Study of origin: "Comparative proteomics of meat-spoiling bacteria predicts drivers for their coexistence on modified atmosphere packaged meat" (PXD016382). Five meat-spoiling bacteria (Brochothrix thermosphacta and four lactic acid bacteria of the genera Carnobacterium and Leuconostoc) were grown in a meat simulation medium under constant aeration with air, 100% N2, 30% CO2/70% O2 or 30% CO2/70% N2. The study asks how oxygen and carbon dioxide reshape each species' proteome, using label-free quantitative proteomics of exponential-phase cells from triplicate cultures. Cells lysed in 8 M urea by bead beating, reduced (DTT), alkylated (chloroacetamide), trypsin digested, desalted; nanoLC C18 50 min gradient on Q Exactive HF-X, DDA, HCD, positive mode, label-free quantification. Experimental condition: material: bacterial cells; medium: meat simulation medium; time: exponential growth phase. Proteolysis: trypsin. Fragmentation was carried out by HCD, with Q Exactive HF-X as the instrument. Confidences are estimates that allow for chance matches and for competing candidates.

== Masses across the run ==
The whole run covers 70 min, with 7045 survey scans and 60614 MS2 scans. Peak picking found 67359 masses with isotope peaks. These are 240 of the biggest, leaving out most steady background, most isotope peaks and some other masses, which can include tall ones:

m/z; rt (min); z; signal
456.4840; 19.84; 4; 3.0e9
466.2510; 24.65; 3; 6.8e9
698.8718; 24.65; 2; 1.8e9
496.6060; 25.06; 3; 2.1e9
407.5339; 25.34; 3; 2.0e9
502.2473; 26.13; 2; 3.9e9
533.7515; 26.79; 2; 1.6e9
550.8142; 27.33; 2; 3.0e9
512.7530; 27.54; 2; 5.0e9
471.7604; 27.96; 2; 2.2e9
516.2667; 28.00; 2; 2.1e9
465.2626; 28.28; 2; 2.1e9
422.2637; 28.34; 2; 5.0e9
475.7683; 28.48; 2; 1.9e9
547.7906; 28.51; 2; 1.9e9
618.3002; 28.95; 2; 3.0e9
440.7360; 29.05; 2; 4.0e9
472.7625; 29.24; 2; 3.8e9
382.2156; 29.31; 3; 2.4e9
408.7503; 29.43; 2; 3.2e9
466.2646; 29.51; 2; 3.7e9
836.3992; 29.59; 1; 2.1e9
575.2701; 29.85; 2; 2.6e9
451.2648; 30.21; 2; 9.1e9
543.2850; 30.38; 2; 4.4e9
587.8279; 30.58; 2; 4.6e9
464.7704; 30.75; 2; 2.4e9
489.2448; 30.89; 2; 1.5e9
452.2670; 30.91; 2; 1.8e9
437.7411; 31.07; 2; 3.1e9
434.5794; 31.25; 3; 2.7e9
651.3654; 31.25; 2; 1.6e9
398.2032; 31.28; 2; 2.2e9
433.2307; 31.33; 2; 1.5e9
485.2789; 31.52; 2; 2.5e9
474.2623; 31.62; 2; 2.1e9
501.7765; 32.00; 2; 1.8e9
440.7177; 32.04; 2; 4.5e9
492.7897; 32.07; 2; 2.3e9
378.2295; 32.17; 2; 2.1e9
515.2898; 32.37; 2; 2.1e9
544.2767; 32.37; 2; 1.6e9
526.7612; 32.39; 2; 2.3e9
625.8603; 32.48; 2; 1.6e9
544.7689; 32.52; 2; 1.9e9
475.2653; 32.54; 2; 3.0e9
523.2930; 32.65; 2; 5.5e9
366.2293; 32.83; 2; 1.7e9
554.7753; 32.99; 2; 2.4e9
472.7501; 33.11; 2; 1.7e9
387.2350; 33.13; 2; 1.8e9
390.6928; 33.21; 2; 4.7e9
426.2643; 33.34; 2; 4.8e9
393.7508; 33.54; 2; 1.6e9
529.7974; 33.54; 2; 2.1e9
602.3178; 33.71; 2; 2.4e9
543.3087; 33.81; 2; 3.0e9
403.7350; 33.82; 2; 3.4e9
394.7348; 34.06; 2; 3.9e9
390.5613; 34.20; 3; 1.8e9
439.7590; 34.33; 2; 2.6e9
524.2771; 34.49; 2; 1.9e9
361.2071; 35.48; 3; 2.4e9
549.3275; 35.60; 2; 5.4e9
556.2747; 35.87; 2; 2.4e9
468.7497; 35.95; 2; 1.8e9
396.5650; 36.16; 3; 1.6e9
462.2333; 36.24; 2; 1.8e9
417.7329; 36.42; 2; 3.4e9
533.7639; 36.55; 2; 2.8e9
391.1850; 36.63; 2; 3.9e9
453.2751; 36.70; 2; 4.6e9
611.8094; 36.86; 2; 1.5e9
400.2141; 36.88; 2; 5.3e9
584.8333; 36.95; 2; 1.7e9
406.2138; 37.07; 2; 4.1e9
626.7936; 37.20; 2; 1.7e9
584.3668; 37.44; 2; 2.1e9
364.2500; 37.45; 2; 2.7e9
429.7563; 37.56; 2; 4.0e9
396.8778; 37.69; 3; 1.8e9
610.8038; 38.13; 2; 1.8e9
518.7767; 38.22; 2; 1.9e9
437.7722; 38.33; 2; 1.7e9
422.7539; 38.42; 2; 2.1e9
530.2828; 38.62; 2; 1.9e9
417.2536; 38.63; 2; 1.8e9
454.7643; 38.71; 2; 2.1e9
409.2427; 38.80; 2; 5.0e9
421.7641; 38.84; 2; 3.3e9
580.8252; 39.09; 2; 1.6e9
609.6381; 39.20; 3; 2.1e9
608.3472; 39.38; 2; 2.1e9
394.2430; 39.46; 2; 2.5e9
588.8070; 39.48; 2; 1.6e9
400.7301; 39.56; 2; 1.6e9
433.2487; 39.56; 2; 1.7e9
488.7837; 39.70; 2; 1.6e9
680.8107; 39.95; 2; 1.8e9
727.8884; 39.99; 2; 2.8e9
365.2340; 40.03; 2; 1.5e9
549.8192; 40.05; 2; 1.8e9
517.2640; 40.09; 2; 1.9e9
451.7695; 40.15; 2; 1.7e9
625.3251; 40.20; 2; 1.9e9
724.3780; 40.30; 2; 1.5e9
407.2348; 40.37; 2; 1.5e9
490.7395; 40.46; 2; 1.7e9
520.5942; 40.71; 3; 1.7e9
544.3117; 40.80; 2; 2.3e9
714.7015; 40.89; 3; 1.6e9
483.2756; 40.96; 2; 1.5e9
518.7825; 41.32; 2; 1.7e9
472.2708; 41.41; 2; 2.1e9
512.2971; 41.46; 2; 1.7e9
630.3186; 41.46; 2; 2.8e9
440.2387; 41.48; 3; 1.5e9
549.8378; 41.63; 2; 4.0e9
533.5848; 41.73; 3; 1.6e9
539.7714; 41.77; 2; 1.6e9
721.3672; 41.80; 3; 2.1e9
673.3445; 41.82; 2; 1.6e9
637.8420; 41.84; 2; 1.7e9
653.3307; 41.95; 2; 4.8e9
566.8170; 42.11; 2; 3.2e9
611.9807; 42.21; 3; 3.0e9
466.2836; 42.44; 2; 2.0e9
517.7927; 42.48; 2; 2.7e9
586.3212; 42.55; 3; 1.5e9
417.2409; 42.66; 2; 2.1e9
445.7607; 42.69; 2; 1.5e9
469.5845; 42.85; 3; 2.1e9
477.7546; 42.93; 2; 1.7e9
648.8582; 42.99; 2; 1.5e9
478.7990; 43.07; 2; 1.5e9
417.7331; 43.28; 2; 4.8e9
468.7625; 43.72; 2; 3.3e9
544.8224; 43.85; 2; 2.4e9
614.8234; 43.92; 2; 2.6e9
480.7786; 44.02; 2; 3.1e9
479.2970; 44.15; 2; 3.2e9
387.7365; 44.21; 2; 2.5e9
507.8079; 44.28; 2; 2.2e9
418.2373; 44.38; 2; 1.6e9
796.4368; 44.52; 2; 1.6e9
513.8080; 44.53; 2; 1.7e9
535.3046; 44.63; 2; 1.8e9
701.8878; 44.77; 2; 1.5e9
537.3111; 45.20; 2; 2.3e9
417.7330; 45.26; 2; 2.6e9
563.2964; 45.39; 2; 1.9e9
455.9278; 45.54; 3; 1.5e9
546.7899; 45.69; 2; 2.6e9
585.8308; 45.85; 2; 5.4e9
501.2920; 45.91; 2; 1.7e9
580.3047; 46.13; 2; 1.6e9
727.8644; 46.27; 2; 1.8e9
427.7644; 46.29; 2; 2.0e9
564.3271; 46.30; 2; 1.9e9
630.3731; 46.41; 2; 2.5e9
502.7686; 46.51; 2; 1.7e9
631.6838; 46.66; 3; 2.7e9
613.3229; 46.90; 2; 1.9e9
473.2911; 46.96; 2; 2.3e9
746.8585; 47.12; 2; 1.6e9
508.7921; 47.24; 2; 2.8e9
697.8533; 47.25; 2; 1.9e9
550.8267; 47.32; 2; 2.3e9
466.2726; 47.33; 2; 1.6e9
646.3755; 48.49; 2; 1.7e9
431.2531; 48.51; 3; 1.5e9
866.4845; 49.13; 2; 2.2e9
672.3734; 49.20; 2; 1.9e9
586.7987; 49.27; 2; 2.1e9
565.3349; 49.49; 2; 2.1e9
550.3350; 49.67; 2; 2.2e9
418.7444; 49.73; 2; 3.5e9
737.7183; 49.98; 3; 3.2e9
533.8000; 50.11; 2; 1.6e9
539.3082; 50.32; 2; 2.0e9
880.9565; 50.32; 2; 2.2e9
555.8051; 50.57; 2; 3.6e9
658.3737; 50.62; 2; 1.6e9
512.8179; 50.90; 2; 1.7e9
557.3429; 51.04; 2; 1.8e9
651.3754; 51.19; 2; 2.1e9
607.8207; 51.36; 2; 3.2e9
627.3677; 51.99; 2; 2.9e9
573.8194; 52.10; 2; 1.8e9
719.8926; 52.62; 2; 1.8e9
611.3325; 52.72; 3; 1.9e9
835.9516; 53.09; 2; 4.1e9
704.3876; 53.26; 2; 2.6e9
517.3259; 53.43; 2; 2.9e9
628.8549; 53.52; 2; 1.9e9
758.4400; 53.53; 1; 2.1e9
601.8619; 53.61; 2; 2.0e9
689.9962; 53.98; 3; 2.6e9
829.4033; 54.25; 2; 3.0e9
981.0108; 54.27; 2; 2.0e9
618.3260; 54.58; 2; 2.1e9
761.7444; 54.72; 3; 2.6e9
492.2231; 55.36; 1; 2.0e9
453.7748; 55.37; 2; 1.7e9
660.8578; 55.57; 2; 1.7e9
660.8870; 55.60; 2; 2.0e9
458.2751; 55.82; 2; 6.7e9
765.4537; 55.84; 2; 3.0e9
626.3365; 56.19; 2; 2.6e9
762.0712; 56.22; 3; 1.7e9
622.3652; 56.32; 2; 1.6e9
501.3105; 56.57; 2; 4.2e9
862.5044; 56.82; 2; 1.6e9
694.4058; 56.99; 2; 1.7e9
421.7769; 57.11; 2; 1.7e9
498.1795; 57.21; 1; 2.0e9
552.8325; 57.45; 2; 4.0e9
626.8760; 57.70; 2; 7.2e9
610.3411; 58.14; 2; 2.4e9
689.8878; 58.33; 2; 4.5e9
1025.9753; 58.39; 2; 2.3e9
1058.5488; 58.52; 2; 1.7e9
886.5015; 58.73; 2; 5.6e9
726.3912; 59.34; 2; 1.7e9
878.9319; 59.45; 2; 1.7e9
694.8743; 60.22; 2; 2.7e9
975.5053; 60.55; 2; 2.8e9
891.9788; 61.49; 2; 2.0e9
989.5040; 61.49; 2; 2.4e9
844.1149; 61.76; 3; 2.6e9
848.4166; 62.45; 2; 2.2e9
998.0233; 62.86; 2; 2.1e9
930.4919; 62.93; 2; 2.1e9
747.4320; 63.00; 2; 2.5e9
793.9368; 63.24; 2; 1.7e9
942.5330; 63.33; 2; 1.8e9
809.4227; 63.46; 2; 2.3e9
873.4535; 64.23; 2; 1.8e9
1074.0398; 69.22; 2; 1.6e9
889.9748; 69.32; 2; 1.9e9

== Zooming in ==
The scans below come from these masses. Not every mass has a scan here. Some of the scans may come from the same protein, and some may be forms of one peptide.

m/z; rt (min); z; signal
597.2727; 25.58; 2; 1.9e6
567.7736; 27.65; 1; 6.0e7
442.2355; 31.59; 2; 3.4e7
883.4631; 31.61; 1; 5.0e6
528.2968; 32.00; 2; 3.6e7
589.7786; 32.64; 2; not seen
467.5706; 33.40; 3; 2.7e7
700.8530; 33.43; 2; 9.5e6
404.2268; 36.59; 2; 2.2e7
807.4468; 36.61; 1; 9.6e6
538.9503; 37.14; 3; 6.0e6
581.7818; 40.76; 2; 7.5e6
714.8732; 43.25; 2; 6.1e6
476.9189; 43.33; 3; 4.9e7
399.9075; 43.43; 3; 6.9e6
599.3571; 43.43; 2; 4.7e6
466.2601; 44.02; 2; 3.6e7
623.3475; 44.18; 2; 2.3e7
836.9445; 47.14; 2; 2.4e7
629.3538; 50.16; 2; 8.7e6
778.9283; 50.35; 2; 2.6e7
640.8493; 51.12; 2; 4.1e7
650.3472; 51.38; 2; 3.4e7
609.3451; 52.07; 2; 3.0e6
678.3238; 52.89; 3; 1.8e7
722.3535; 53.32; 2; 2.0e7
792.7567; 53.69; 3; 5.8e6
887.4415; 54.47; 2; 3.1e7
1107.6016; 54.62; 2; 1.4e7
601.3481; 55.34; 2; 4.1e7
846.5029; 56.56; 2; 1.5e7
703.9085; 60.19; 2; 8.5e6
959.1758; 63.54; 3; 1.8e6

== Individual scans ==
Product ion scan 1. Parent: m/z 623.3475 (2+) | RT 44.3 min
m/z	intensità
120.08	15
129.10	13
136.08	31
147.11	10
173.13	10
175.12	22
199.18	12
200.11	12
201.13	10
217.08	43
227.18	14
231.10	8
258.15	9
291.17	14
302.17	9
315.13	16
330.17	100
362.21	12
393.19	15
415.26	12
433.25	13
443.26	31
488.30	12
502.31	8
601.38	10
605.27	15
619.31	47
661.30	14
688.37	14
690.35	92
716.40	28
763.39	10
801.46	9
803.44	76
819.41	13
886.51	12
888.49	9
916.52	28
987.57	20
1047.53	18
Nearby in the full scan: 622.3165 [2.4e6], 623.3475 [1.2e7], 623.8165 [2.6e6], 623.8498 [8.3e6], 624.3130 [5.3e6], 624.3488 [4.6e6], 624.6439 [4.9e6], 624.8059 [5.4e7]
Fragment annotation:
y1-H2O: 129.10
y1: 147.11
int LL-CO: 199.18
int AAG: 200.11
b2: 217.08
int LL: 227.18
y3: 291.17
a3: 302.17
b3: 330.17
y4: 362.21
a4: 415.26
y5: 433.25
b4: 443.26
y7: 619.31
y8: 690.35
y9: 803.44
y10: 916.52
Putative peptide: TDLLIAGEAAGSK [firm]

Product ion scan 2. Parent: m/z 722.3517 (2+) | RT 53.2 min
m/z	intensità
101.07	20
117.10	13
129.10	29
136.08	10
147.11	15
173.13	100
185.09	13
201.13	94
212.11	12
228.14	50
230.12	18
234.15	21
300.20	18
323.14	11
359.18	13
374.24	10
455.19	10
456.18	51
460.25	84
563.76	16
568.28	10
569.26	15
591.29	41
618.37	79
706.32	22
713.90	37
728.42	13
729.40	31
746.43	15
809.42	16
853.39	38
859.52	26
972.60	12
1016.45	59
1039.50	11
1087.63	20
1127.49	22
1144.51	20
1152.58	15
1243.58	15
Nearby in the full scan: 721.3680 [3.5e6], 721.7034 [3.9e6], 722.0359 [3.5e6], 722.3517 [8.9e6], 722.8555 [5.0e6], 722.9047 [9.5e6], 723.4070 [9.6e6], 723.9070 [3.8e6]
Fragment annotation:
imm Q: 101.07
y1-H2O: 129.10
imm Y: 136.08
y1: 147.11
a2: 173.13
b2: 201.13
int VQ: 228.14
y2: 234.15
b3: 300.20
y4: 460.25
y9-H2O²⁺: 563.76
y5: 591.29
y6: 706.32
y7: 853.39
y8: 1016.45
y9-NH3: 1127.49
y9: 1144.51
y10: 1243.58
Putative peptide: SIVQYFDMPESK [firm]
Likely also present: QTQDLIQPFNLK (2+, m/z 722.90): b2 230.12, y3 374.24, y5 618.37, y6 746.43, y7 859.52, y8 972.60, y9 1087.63

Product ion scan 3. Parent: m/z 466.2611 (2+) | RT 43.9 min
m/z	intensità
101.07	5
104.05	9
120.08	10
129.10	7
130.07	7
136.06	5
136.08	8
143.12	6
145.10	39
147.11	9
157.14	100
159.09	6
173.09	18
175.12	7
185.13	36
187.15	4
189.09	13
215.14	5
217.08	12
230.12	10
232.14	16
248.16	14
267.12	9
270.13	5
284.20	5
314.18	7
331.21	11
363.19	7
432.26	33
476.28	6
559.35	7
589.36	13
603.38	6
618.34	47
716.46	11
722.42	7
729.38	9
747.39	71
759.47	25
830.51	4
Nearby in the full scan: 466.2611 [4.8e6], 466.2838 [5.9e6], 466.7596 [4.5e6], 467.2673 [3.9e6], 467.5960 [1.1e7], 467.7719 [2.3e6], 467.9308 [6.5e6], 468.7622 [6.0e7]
Fragment annotation:
a2: 157.14
imm W: 159.09
y1: 175.12
b2: 185.13
y2: 232.14
b3: 314.18
y3: 331.21
y4: 432.26
y5: 618.34
y6-H2O: 729.38
y6: 747.39
Putative peptide: AIEWTVGR [firm]
Likely also present: TAGILLDTK (2+, m/z 466.28): y1 147.11, b2 173.09, b3 230.12, y2 248.16, y3 363.19, y4 476.28, y5 589.36, y7 759.47, y8 830.51

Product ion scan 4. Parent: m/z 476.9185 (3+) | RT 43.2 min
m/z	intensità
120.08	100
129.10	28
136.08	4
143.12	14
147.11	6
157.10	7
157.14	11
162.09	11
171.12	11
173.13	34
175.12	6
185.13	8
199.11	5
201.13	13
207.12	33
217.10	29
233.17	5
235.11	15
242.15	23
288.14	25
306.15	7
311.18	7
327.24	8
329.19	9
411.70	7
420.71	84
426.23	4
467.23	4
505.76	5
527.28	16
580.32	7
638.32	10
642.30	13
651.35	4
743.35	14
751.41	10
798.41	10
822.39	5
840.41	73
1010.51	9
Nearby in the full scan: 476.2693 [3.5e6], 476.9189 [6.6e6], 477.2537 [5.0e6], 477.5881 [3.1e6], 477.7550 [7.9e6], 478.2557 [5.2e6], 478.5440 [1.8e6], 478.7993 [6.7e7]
Fragment annotation:
imm F: 120.08
int LG-CO: 143.12
int AL-CO: 157.14
int LG: 171.12
y1: 175.12
int AL: 185.13
int PT: 199.11
a2: 207.12
b2-H2O: 217.10
b2: 235.11
int ALG: 242.15
b3-H2O: 288.14
b3: 306.15
int SALG: 329.19
y7-H2O²⁺: 411.70
y7²⁺: 420.71
y3: 426.23
y9²⁺: 505.76
y4: 527.28
y5: 642.30
y6: 743.35
y7-H2O: 822.39
y7: 840.41
y9: 1010.51
Putative peptide: FSALGLPTDTHNR [firm]

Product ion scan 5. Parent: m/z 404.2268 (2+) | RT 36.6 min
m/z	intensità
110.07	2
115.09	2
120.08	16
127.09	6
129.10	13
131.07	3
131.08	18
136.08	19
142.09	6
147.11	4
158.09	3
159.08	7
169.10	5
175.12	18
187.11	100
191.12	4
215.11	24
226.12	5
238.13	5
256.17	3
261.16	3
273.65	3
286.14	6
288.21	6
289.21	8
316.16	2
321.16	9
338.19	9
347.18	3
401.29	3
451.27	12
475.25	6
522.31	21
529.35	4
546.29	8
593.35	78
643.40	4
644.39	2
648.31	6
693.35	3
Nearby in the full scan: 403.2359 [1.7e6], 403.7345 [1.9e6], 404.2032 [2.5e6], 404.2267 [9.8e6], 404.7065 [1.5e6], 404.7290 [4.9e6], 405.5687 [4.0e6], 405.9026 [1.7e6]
Fragment annotation:
imm Y: 136.08
y1-NH3: 158.09
y1: 175.12
a2: 187.11
b2: 215.11
int AAI: 256.17
b3: 286.14
y2-NH3: 321.16
y2: 338.19
y3: 451.27
y4: 522.31
y5: 593.35
Putative peptide: DVAAIYR [firm]

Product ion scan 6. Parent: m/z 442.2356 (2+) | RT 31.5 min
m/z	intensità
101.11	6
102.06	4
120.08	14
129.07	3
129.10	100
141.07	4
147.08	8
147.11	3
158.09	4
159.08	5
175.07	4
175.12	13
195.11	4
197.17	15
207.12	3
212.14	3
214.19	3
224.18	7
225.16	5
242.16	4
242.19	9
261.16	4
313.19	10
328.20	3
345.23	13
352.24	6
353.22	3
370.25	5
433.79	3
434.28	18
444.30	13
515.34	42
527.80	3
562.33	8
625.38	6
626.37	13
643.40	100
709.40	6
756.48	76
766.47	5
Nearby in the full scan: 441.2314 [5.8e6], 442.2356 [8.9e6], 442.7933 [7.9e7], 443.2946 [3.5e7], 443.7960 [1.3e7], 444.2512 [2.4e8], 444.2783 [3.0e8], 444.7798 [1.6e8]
Fragment annotation:
imm K: 101.11
imm F: 120.08
y1-H2O: 129.10
a2: 147.08
y1: 147.11
b2: 175.07
y2: 261.16
y5: 562.33
y6: 709.40
Putative peptide: SSFSTLNK [good]

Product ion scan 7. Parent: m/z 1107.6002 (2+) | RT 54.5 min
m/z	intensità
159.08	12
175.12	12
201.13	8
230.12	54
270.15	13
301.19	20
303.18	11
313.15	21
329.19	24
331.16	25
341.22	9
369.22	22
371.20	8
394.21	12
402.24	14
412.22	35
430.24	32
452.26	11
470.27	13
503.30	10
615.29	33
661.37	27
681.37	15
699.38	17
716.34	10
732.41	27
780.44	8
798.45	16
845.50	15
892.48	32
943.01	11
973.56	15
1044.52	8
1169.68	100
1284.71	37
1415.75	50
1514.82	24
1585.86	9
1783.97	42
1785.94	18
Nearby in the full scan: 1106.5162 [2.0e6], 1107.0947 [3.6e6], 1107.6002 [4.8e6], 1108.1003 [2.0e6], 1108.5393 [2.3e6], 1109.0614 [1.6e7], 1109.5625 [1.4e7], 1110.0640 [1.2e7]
Fragment annotation:
b2: 159.08
y1: 175.12
int VT: 201.13
b3: 230.12
int PTA: 270.15
a4: 301.19
y2: 303.18
b4: 329.19
int AGTT: 331.16
int VQL: 341.22
int AVTP: 369.22
int TPTA: 371.20
b5-H2O: 412.22
b5: 430.24
y4: 503.30
int PTAVMD: 615.29
y6: 661.37
b8-H2O: 681.37
b8: 699.38
y7: 732.41
b9-H2O: 780.44
b9: 798.45
y8: 845.50
y17²⁺: 892.48
y18²⁺: 943.01
y9: 973.56
b11: 1044.52
y11: 1169.68
y12: 1284.71
y13: 1415.75
y14: 1514.82
y15: 1585.86
y17: 1783.97
Putative peptide: TGAVTPTAVMDPVQLAGTTVQR at M+1 [firm]

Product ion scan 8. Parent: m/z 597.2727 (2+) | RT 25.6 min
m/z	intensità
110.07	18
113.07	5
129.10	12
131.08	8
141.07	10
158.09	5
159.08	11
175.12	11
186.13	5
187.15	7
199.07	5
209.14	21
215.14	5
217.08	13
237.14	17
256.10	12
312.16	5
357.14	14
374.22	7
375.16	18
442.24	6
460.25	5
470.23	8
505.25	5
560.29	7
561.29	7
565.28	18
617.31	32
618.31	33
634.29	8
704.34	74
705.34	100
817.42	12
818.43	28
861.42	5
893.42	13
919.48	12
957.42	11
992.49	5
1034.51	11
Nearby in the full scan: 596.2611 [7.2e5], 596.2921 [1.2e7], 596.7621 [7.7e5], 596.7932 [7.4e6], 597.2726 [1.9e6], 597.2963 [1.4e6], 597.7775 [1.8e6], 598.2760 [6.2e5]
Fragment annotation:
y1-H2O: 129.10
a2: 158.09
y6: 634.29
y8: 861.42
Putative peptide: NAM[Oxidation]NIEGM[Oxidation]GPK [speculative]

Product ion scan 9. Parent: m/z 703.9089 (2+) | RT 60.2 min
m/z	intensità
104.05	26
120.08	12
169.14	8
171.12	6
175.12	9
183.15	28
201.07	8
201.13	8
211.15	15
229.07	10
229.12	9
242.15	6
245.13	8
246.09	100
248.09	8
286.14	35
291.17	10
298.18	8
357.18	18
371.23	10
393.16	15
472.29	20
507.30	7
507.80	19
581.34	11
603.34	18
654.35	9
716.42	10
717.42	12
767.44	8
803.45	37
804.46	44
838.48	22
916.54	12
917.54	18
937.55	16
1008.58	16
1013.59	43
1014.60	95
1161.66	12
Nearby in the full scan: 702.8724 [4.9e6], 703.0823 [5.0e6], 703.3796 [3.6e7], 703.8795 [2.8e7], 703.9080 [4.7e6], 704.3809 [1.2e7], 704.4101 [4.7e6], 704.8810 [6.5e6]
Fragment annotation:
a2: 201.13
b2: 229.12
b3: 286.14
y3: 291.17
y12-NH3²⁺: 581.34
y6: 654.35
y7: 767.44
y8: 838.48
y9: 937.55
y10: 1008.58
y12-NH3: 1161.66
Putative peptide: IDGLAVALTYVSGK [firm]
Likely also present: MNFPISIMPTVR (2+, m/z 703.38): y1 175.12, b2 246.09, b3 393.16, y4 472.29, y5 603.34, y6 716.42, y7 803.45, y8 916.54, y9 1013.59

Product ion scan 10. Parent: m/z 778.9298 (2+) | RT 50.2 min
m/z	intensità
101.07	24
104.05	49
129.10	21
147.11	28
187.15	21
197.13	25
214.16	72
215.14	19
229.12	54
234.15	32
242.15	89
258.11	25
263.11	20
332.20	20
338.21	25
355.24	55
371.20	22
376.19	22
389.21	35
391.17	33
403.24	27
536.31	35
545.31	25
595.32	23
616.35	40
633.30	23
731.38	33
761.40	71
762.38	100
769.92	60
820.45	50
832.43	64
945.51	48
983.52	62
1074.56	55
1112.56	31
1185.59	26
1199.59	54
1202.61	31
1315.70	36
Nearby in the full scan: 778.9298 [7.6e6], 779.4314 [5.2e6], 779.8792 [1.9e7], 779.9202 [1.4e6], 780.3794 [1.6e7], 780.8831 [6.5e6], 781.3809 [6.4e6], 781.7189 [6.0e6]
Fragment annotation:
a1: 101.07
y1-H2O: 129.10
y1: 147.11
int LT-CO: 187.15
int LT-H2O: 197.13
a2: 214.16
int LT: 215.14
b2: 242.15
int QE: 258.11
b3-NH3: 338.21
b3: 355.24
int LQE: 371.20
y5: 545.31
b5-NH3: 595.32
y6: 616.35
y7: 731.38
precursor-H2O²⁺: 769.92
y8: 832.43
y9: 945.51
y10: 1074.56
y11-NH3: 1185.59
y11: 1202.61
y12: 1315.70
Putative peptide: QLLQELTDAGVNQK [firm]
Likely also present: LDMSEYSDLTAVSK (2+, m/z 779.88): b2 229.12, y2 234.15, y8 820.45, y9 983.52, y10 1112.56, y11 1199.59

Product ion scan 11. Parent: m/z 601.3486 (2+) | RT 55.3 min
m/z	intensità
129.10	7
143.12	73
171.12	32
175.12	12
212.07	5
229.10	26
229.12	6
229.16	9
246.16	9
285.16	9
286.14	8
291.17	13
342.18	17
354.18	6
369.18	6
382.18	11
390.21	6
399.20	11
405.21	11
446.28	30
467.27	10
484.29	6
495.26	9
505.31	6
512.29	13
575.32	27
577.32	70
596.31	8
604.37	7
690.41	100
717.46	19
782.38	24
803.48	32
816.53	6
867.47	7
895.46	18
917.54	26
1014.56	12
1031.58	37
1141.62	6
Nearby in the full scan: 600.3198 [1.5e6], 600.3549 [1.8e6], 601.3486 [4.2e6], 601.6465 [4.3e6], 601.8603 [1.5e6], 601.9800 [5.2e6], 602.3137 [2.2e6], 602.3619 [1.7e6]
Fragment annotation:
a2: 143.12
b2: 171.12
y1: 175.12
int NN: 229.10
y2: 246.16
b3: 285.16
int NNL: 342.18
b4-NH3: 382.18
b4: 399.20
y4: 446.28
a5: 484.29
b5-NH3: 495.26
b5: 512.29
y5: 577.32
y6: 690.41
y8: 917.54
y9-NH3: 1014.56
y9: 1031.58
Putative peptide: AVNNLLMSIAR [firm]

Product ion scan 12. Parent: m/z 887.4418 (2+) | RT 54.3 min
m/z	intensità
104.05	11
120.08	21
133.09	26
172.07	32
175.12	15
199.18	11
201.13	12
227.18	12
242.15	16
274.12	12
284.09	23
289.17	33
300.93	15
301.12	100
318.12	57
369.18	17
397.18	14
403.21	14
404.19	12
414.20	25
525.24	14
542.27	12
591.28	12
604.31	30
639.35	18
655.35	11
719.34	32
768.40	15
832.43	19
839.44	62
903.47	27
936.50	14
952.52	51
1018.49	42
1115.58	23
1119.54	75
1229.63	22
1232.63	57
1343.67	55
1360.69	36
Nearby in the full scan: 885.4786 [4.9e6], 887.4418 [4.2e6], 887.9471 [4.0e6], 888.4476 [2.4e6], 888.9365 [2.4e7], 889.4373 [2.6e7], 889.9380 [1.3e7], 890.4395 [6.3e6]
Fragment annotation:
imm M: 104.05
y1: 175.12
b3: 318.12
int ADIN: 414.20
y5: 639.35
y6: 768.40
y7: 839.44
y8: 952.52
y9: 1115.58
y10: 1229.63
y11: 1343.67
Putative peptide: MADINNYIAEYTVTR [firm]

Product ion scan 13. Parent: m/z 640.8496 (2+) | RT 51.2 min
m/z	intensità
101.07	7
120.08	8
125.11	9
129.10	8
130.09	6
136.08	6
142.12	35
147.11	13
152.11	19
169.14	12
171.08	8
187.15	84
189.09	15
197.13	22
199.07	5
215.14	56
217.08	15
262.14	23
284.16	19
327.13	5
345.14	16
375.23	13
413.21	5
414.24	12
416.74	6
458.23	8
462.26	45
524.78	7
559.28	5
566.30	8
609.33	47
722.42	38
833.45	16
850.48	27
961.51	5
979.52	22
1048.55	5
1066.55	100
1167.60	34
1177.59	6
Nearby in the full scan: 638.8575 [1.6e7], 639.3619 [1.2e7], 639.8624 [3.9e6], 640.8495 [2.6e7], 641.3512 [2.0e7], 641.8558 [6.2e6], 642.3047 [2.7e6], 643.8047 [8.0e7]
Fragment annotation:
imm Q: 101.07
imm F: 120.08
y1-H2O: 129.10
y1-NH3: 130.09
y1: 147.11
int TS-H2O: 171.08
a2: 187.15
int TS: 189.09
b2-H2O: 197.13
int SE-H2O: 199.07
b2: 215.14
int SE: 217.08
y2: 262.14
b3-H2O: 284.16
int SEQ-H2O: 327.13
int SEQ: 345.14
y3: 375.23
b4-H2O: 413.21
y7-H2O²⁺: 416.74
int SEQL: 458.23
y4: 462.26
y9-H2O²⁺: 524.78
b5: 559.28
y5: 609.33
y6: 722.42
y7-NH3: 833.45
y7: 850.48
y8-H2O: 961.51
y8: 979.52
y9-H2O: 1048.55
y9: 1066.55
y10: 1167.60
Putative peptide: LTSEQLFSLDK [firm]

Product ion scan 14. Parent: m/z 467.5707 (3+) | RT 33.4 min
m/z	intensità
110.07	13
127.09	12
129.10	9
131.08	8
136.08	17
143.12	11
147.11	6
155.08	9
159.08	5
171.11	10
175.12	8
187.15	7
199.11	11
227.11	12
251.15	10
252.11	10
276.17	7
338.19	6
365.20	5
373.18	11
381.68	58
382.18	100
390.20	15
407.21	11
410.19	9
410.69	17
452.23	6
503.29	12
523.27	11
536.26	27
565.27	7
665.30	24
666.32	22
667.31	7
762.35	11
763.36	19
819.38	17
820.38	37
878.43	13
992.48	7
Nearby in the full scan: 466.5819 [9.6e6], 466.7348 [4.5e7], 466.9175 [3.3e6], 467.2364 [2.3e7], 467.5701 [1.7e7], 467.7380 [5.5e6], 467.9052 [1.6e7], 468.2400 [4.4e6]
Fragment annotation:
imm H: 110.07
y1-H2O: 129.10
a2: 131.08
imm Y: 136.08
y1: 147.11
b2: 159.08
int SLH: 338.19
int LHN: 365.20
y3-NH3: 373.18
y3: 390.20
int SLHN: 452.23
y4: 503.29
b5: 523.27
y9²⁺: 565.27
y7: 878.43
y8: 992.48
Putative peptide: ASLHNPDYLNEK [firm]
Likely also present: LGPEEMTR (2+, m/z 466.74): b2 171.11, y1 175.12, y2 276.17, y3 407.21, y4 536.26, y5 665.30, y6 762.35, y7 819.38

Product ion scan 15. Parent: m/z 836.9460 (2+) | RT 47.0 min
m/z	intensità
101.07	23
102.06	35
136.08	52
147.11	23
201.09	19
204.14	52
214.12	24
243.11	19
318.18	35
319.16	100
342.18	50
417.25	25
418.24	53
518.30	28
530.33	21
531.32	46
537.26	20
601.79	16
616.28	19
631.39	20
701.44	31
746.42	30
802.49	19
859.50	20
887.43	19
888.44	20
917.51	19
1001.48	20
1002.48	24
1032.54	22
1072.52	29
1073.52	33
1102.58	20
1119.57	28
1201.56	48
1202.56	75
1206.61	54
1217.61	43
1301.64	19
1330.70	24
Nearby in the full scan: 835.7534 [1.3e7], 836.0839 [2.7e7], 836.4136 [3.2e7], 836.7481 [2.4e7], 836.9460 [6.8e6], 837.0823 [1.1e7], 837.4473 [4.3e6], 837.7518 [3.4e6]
Fragment annotation:
imm Q: 101.07
y1: 147.11
b2: 214.12
b3: 342.18
y5: 518.30
y6: 631.39
y7: 746.42
y8: 859.50
y10: 1102.58
y11: 1217.61
y12: 1330.70
Putative peptide: VNQLDDQLDLGNTVK at M+1 [firm]

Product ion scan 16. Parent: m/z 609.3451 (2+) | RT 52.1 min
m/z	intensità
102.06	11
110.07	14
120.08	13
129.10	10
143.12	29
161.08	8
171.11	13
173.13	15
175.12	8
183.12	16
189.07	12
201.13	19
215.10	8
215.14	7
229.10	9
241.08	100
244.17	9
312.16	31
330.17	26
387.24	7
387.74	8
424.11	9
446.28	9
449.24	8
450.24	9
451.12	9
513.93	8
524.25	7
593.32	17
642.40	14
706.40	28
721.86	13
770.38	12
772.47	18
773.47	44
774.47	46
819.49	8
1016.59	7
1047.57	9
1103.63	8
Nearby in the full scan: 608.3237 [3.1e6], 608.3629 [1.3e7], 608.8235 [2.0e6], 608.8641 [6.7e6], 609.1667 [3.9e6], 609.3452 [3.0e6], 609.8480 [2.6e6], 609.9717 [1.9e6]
Compared with scan 11, the neutral mass is about 15.99 Da heavier. Recurring here: that scan's b2, y1 and y4. Shifted by that mass: that scan's y5 to 593.32, y6 to 706.40, y9 to 1047.57.
Fragment annotation:
a2: 143.12
b2: 171.11
y1: 175.12
y4: 446.28
y5: 593.32
y6-CH4SO: 642.40
y6: 706.40
y7: 819.49
y9: 1047.57
Putative peptide: AVNNLLM[Oxidation]SIAR [firm]

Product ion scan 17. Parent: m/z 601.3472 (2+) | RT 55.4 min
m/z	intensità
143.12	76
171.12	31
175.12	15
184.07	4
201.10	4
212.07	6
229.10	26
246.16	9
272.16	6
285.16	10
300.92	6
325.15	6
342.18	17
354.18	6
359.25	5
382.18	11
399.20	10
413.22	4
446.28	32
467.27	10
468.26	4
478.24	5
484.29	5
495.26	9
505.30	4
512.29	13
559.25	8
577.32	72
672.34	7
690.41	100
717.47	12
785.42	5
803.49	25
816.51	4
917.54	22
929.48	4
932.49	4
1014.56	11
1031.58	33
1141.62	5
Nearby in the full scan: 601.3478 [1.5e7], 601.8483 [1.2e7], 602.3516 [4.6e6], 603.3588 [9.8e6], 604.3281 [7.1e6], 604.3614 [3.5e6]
Same precursor as scan 11 and at about the same time. The peaks in common include scan 11's b5, y1, y2, y4, y5, y6, y8 and y9.
Fragment annotation:
a2: 143.12
b2: 171.12
y1: 175.12
int NN-CO: 201.10
int NN: 229.10
y2: 246.16
int SIA: 272.16
b3: 285.16
int NNL: 342.18
y3: 359.25
b4-NH3: 382.18
b4: 399.20
y4: 446.28
a5: 484.29
b5-NH3: 495.26
b5: 512.29
y5: 577.32
y6: 690.41
y7: 803.49
y8: 917.54
y9-NH3: 1014.56
y9: 1031.58
Putative peptide: AVNNLLMSIAR [firm]

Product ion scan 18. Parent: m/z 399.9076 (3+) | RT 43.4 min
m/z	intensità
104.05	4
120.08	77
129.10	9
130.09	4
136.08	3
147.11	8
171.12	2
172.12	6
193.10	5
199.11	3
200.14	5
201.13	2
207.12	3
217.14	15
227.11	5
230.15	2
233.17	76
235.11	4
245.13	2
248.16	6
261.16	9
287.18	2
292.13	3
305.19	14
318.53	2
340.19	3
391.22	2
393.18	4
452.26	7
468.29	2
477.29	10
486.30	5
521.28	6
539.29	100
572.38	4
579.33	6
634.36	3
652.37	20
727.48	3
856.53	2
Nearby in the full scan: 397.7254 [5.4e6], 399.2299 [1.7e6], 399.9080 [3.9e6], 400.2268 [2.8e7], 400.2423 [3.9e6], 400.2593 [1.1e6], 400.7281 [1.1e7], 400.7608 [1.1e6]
Fragment annotation:
imm M: 104.05
y1-H2O: 129.10
y1-NH3: 130.09
y1: 147.11
a2: 217.14
b2: 245.13
y8³⁺: 318.53
y4-H2O: 468.29
y8²⁺: 477.29
y4: 486.30
y6: 727.48
y7: 856.53
Putative peptide: MLPELKPIEK [good]

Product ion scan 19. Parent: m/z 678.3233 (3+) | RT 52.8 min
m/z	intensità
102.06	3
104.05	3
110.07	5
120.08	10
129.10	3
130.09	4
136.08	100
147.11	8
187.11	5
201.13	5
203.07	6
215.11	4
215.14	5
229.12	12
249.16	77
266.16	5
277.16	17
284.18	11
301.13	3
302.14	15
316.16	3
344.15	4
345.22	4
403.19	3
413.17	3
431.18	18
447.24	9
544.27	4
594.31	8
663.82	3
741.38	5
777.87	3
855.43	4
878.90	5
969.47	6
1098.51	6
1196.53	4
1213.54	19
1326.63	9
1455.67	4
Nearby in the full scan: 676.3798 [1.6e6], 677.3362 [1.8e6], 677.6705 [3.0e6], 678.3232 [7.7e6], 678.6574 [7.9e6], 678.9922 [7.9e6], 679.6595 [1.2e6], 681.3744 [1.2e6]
Fragment annotation:
imm E: 102.06
imm H: 110.07
imm F: 120.08
y1-H2O: 129.10
y1-NH3: 130.09
imm Y: 136.08
y1: 147.11
int DV-CO: 187.11
int LS: 201.13
int SD: 203.07
int DV: 215.11
int VE: 229.12
a2: 249.16
y2-H2O: 266.16
b2: 277.16
y2: 284.18
int YH: 301.13
int SDV: 302.14
int LSD: 316.16
int DVE: 344.15
int SDVE: 431.18
y3: 447.24
y4: 594.31
y10²⁺: 663.82
y5: 741.38
y12²⁺: 777.87
y6: 855.43
y14²⁺: 878.90
y7: 969.47
y8: 1098.51
y9: 1213.54
y10: 1326.63
y11: 1455.67
Putative peptide: YLSDVEIDENNFFYHK [firm]

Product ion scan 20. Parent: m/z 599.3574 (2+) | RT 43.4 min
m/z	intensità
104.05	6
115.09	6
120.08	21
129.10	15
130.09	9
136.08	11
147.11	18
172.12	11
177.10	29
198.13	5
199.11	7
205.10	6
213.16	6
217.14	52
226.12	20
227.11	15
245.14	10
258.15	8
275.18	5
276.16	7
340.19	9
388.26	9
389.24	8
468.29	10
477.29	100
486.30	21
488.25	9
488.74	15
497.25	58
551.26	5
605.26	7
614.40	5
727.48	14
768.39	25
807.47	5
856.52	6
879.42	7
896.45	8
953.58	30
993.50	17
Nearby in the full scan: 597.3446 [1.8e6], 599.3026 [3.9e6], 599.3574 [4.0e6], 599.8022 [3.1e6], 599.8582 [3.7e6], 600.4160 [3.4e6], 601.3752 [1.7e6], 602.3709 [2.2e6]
The same neutral mass as scan 18, at another charge and at about the same time. Shared peaks include scan 18's b2, y1, y4, y6, y7 and y8²⁺.
Fragment annotation:
imm M: 104.05
y1-H2O: 129.10
y1-NH3: 130.09
y1: 147.11
int PE-CO: 199.11
a2: 217.14
int PE: 227.11
b2: 245.14
y2-H2O: 258.15
y2: 276.16
int LPE: 340.19
y3: 389.24
y4-H2O: 468.29
y8²⁺: 477.29
y4: 486.30
y5: 614.40
y6: 727.48
y7: 856.52
y8: 953.58
Putative peptide: MLPELKPIEK [firm]

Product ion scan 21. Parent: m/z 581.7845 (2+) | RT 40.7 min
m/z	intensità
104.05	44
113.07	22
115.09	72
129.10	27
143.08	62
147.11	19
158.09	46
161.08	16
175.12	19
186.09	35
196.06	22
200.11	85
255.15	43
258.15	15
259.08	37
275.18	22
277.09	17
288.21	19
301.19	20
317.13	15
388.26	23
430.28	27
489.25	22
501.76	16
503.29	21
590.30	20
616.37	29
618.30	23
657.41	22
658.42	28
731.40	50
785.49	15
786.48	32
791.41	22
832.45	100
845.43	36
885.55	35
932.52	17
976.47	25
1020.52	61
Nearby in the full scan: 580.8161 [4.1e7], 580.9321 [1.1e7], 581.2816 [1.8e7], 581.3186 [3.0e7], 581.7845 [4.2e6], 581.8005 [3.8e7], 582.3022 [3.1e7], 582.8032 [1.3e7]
Fragment annotation:
imm M: 104.05
y1-H2O: 129.10
y1: 147.11
a2: 158.09
b2: 186.09
y3: 301.19
b3: 317.13
y5: 489.25
y6: 618.30
y8: 845.43
y9: 976.47
Putative peptide: NAMNIEGMGPK at M+1 [firm]

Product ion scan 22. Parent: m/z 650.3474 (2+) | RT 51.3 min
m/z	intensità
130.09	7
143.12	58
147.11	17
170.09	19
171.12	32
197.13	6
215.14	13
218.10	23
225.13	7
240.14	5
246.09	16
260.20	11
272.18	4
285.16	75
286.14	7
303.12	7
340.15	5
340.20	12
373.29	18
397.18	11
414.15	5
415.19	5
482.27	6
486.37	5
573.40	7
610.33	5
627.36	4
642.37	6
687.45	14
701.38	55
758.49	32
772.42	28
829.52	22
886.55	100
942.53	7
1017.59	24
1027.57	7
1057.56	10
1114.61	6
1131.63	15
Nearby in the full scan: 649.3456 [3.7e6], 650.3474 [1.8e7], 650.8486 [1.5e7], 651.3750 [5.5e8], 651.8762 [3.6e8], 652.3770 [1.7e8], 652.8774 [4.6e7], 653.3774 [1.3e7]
Fragment annotation:
a2: 215.14
b2-H2O: 225.13
y2: 272.18
int LDG: 286.14
b3-H2O: 340.15
b4-H2O: 397.18
b4: 415.19
y6: 701.38
y7: 772.42
y9: 942.53
y10: 1057.56
Putative peptide: ELDGLAPFANPR [firm]

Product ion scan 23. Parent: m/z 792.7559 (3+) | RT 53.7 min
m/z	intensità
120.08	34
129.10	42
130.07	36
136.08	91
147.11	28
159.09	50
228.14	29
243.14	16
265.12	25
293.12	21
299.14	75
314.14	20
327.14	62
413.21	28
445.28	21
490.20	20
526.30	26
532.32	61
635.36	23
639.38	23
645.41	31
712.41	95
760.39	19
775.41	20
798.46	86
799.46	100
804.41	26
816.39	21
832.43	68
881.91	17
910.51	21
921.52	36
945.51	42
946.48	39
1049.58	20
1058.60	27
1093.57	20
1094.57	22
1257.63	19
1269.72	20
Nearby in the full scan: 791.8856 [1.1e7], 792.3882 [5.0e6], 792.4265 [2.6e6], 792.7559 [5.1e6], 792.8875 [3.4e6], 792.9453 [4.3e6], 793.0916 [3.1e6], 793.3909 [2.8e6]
Fragment annotation:
imm F: 120.08
y1-H2O: 129.10
y1: 147.11
imm W: 159.09
y4: 445.28
y5: 532.32
y6: 645.41
b7: 712.41
y14²⁺: 832.43
b9: 910.51
y8: 921.52
y9: 1049.58
Putative peptide: KANELGVPTWTEQEFISAQVK at M+1 [good]

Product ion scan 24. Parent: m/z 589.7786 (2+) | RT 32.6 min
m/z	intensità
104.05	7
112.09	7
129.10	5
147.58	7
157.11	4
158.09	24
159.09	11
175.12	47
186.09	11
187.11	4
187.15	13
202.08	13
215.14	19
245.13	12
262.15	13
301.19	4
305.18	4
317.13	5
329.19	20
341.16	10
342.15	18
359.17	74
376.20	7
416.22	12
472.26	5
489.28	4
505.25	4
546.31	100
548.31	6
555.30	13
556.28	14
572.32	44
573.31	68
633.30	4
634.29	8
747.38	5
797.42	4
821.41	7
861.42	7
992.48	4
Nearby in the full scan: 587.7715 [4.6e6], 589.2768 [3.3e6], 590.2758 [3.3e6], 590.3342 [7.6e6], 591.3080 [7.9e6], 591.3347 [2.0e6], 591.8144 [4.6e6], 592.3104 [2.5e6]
Fragment annotation:
imm M: 104.05
y1-H2O: 129.10
a2: 158.09
b2: 186.09
y3: 301.19
b3: 317.13
y5: 505.25
y6: 634.29
y7: 747.38
y8-CH4SO: 797.42
y8: 861.42
Putative peptide: NAMNIEGM[Oxidation]GPK at M+1 [good]

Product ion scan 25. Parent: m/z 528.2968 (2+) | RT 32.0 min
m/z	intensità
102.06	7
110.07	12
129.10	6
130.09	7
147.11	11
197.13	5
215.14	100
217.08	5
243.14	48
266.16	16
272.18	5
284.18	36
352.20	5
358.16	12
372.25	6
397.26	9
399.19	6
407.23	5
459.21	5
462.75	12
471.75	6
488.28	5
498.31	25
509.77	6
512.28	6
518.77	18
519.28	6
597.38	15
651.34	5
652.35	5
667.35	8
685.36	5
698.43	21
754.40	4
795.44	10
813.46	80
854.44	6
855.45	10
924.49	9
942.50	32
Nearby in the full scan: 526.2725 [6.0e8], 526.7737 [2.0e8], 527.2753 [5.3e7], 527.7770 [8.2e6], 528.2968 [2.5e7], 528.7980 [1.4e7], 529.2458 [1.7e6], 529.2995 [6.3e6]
Fragment annotation:
imm E: 102.06
imm H: 110.07
y1-H2O: 129.10
y1-NH3: 130.09
y1: 147.11
a2: 215.14
int DT: 217.08
b2: 243.14
y2-H2O: 266.16
y2: 284.18
int TLH: 352.20
b3: 358.16
y3: 397.26
y7²⁺: 407.23
b4: 459.21
y8-H2O²⁺: 462.75
y8²⁺: 471.75
y4: 498.31
y5: 597.38
y6: 698.43
y7-H2O: 795.44
y7: 813.46
y8-H2O: 924.49
y8: 942.50
Putative peptide: LEDTVTLHK [firm]

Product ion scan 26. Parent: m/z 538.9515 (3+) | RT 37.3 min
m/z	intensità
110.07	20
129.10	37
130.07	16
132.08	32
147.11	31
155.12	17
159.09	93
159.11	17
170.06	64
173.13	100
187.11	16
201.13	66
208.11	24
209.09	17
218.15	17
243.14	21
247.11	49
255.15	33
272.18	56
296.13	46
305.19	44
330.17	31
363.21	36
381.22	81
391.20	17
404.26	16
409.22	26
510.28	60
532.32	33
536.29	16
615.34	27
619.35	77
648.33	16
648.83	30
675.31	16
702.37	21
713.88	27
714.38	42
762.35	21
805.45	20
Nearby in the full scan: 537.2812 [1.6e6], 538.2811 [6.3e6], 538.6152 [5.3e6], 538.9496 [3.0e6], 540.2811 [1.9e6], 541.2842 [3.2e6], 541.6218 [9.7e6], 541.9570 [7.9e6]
Fragment annotation:
imm H: 110.07
y1-H2O: 129.10
y1: 147.11
imm W: 159.09
y2-NH3: 201.13
y2: 218.15
a2: 272.18
y3: 305.19
y4: 404.26
y6: 532.32
y7: 619.35
y14-H2O²⁺: 648.33
y14-NH3²⁺: 648.83
y15²⁺: 713.88
y15²⁺+i: 714.38
y9: 805.45
Putative peptide: WLQDHGASVSGAVSAK at M+2 [firm]

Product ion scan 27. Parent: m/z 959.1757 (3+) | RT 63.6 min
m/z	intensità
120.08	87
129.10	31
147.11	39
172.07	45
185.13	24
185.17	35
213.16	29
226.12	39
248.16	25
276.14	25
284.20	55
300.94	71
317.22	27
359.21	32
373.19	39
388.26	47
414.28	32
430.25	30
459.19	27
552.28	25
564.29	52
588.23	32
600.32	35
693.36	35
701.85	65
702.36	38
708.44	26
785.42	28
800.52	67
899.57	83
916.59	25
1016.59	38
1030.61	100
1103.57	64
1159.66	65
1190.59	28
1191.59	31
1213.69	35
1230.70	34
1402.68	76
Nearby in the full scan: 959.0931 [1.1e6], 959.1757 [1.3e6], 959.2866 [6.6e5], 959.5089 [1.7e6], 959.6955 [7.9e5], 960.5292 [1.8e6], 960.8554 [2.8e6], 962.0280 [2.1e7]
Fragment annotation:
imm F: 120.08
y1-H2O: 129.10
y1: 147.11
a2: 185.17
b2: 213.16
y2: 248.16
b3: 284.20
int FPQ: 373.19
y11²⁺: 552.28
y6: 564.29
int PQFIN: 600.32
y14²⁺: 701.85
b7-H2O: 708.44
y11: 1103.57
y12: 1190.59
y12+i: 1191.59
y14: 1402.68
Putative peptide: LVALETVFPQFINPDSPTQNVGGAMTK at M+1 [good]

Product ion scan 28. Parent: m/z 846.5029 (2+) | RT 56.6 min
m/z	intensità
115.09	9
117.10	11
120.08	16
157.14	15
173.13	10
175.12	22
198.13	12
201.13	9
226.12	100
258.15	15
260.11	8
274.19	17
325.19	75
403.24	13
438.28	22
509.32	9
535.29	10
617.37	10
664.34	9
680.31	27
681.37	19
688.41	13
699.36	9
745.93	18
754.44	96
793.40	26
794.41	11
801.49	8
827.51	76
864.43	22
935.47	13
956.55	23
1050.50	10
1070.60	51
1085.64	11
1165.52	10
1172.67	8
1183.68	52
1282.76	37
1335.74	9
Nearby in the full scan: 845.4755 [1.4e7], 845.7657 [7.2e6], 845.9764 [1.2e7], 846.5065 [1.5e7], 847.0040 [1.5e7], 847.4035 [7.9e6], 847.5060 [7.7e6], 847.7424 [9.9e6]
Fragment annotation:
a2: 157.14
y1: 175.12
int PQ-CO: 198.13
int PQ: 226.12
y2: 274.19
int PQV: 325.19
y3: 403.24
int IPQV: 438.28
b5: 509.32
y5: 617.37
int PQVLNE: 681.37
y13-NH3²⁺: 745.93
y13²⁺: 754.44
y7: 827.51
y8: 956.55
y9: 1070.60
y10: 1183.68
y11: 1282.76
Putative peptide: AIPQVLNEPITIEVR [firm]

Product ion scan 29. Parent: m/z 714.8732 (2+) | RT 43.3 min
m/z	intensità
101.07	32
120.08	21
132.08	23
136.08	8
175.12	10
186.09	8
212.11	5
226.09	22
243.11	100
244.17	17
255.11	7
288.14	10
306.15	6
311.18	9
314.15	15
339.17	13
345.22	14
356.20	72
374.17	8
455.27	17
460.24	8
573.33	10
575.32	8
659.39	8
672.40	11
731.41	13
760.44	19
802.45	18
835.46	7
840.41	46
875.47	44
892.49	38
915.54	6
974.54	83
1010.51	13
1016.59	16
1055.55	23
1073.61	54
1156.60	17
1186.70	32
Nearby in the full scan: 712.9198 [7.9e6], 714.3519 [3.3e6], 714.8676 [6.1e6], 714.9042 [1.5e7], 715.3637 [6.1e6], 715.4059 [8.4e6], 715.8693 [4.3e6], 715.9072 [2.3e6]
Same neutral mass as scan 4, at another charge and at about the same time. Shared peaks include that scan's b3, y1, y7 and y9.
Fragment annotation:
imm F: 120.08
y1: 175.12
b3-H2O: 288.14
b3: 306.15
y7: 840.41
y9: 1010.51
Putative peptide: FSALGLPTDTHNR [good]

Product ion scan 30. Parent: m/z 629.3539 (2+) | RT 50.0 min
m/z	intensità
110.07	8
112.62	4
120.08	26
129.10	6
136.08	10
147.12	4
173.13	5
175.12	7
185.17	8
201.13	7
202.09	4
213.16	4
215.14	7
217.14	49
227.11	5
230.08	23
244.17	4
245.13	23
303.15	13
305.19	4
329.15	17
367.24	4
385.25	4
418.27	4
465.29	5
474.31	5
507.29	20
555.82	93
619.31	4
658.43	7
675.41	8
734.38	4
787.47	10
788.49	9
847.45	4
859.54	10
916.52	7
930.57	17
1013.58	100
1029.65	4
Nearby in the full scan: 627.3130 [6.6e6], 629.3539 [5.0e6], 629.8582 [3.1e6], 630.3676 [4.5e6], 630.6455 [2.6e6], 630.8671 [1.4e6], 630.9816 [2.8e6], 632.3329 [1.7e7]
Fragment annotation:
imm F: 120.08
int TV-CO: 173.13
y1: 175.12
int TV: 201.13
int LT: 215.14
a2: 217.14
int PE: 227.11
b2: 245.13
int ALTV: 385.25
y4: 474.31
y9²⁺: 507.29
y10²⁺: 555.82
y6: 658.43
y7: 787.47
y8: 916.52
y9: 1013.58
Putative peptide: FPPEEALTVVR [firm]
Likely also present: NDVAALSVAIASK (2+, m/z 629.86): y1 147.12, b2 230.08, y3 305.19, b3 329.15, y4 418.27, y7 675.41, y8 788.49, y9 859.54, y10 930.57

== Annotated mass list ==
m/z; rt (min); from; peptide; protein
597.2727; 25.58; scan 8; NAM[Oxidation]NIEGM[Oxidation]GPK (only a guess); ligA, if the peptide is right
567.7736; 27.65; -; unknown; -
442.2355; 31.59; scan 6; SSFSTLNK; ligA
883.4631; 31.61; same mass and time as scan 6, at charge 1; SSFSTLNK; ligA
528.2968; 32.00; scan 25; LEDTVTLHK; ligA
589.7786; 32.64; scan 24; NAMNIEGM[Oxidation]GPK at M+1; ligA
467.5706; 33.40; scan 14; ASLHNPDYLNEK; ligA
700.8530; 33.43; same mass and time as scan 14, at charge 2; ASLHNPDYLNEK; ligA
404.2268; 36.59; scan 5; DVAAIYR; ligA
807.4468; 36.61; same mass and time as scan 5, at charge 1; DVAAIYR; ligA
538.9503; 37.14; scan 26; WLQDHGASVSGAVSAK at M+2; ligA
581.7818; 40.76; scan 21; NAMNIEGMGPK at M+1; ligA
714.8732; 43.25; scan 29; FSALGLPTDTHNR; a variant or close relative of ligA
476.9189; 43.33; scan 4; FSALGLPTDTHNR; a variant or close relative of ligA
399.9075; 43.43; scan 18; MLPELKPIEK; ligA
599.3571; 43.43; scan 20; MLPELKPIEK; ligA
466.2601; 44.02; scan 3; AIEWTVGR; ligA
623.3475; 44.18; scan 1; TDLLIAGEAAGSK; ligA
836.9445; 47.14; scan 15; VNQLDDQLDLGNTVK at M+1; ligA
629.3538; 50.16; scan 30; FPPEEALTVVR; ligA
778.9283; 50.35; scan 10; QLLQELTDAGVNQK; ligA
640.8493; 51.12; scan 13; LTSEQLFSLDK; ligA
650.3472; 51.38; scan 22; ELDGLAPFANPR; ligA
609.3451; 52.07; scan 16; AVNNLLM[Oxidation]SIAR; ligA
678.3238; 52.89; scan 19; YLSDVEIDENNFFYHK; ligA
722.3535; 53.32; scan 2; SIVQYFDMPESK; ligA
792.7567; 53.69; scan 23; KANELGVPTWTEQEFISAQVK at M+1; -
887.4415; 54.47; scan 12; MADINNYIAEYTVTR; ligA
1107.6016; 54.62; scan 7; TGAVTPTAVMDPVQLAGTTVQR at M+1; ligA
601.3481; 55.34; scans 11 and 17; AVNNLLMSIAR; ligA
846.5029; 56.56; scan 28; AIPQVLNEPITIEVR; ligA
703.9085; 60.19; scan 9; IDGLAVALTYVSGK; ligA
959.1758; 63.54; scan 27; LVALETVFPQFINPDSPTQNVGGAMTK at M+1; ligA

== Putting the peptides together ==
- Scans 1, 2, 3, 4, 5, 6, 7, 9, 10, 11, 12, 13, 14, 15, 16, 17, 18, 19, 20, 21, 22, 24, 25, 26, 27, 28, 29 and 30: 23 peptides of DNA ligase (ligA, A0ABM9UZ03) or of its close relatives. Scan 8 may belong here too.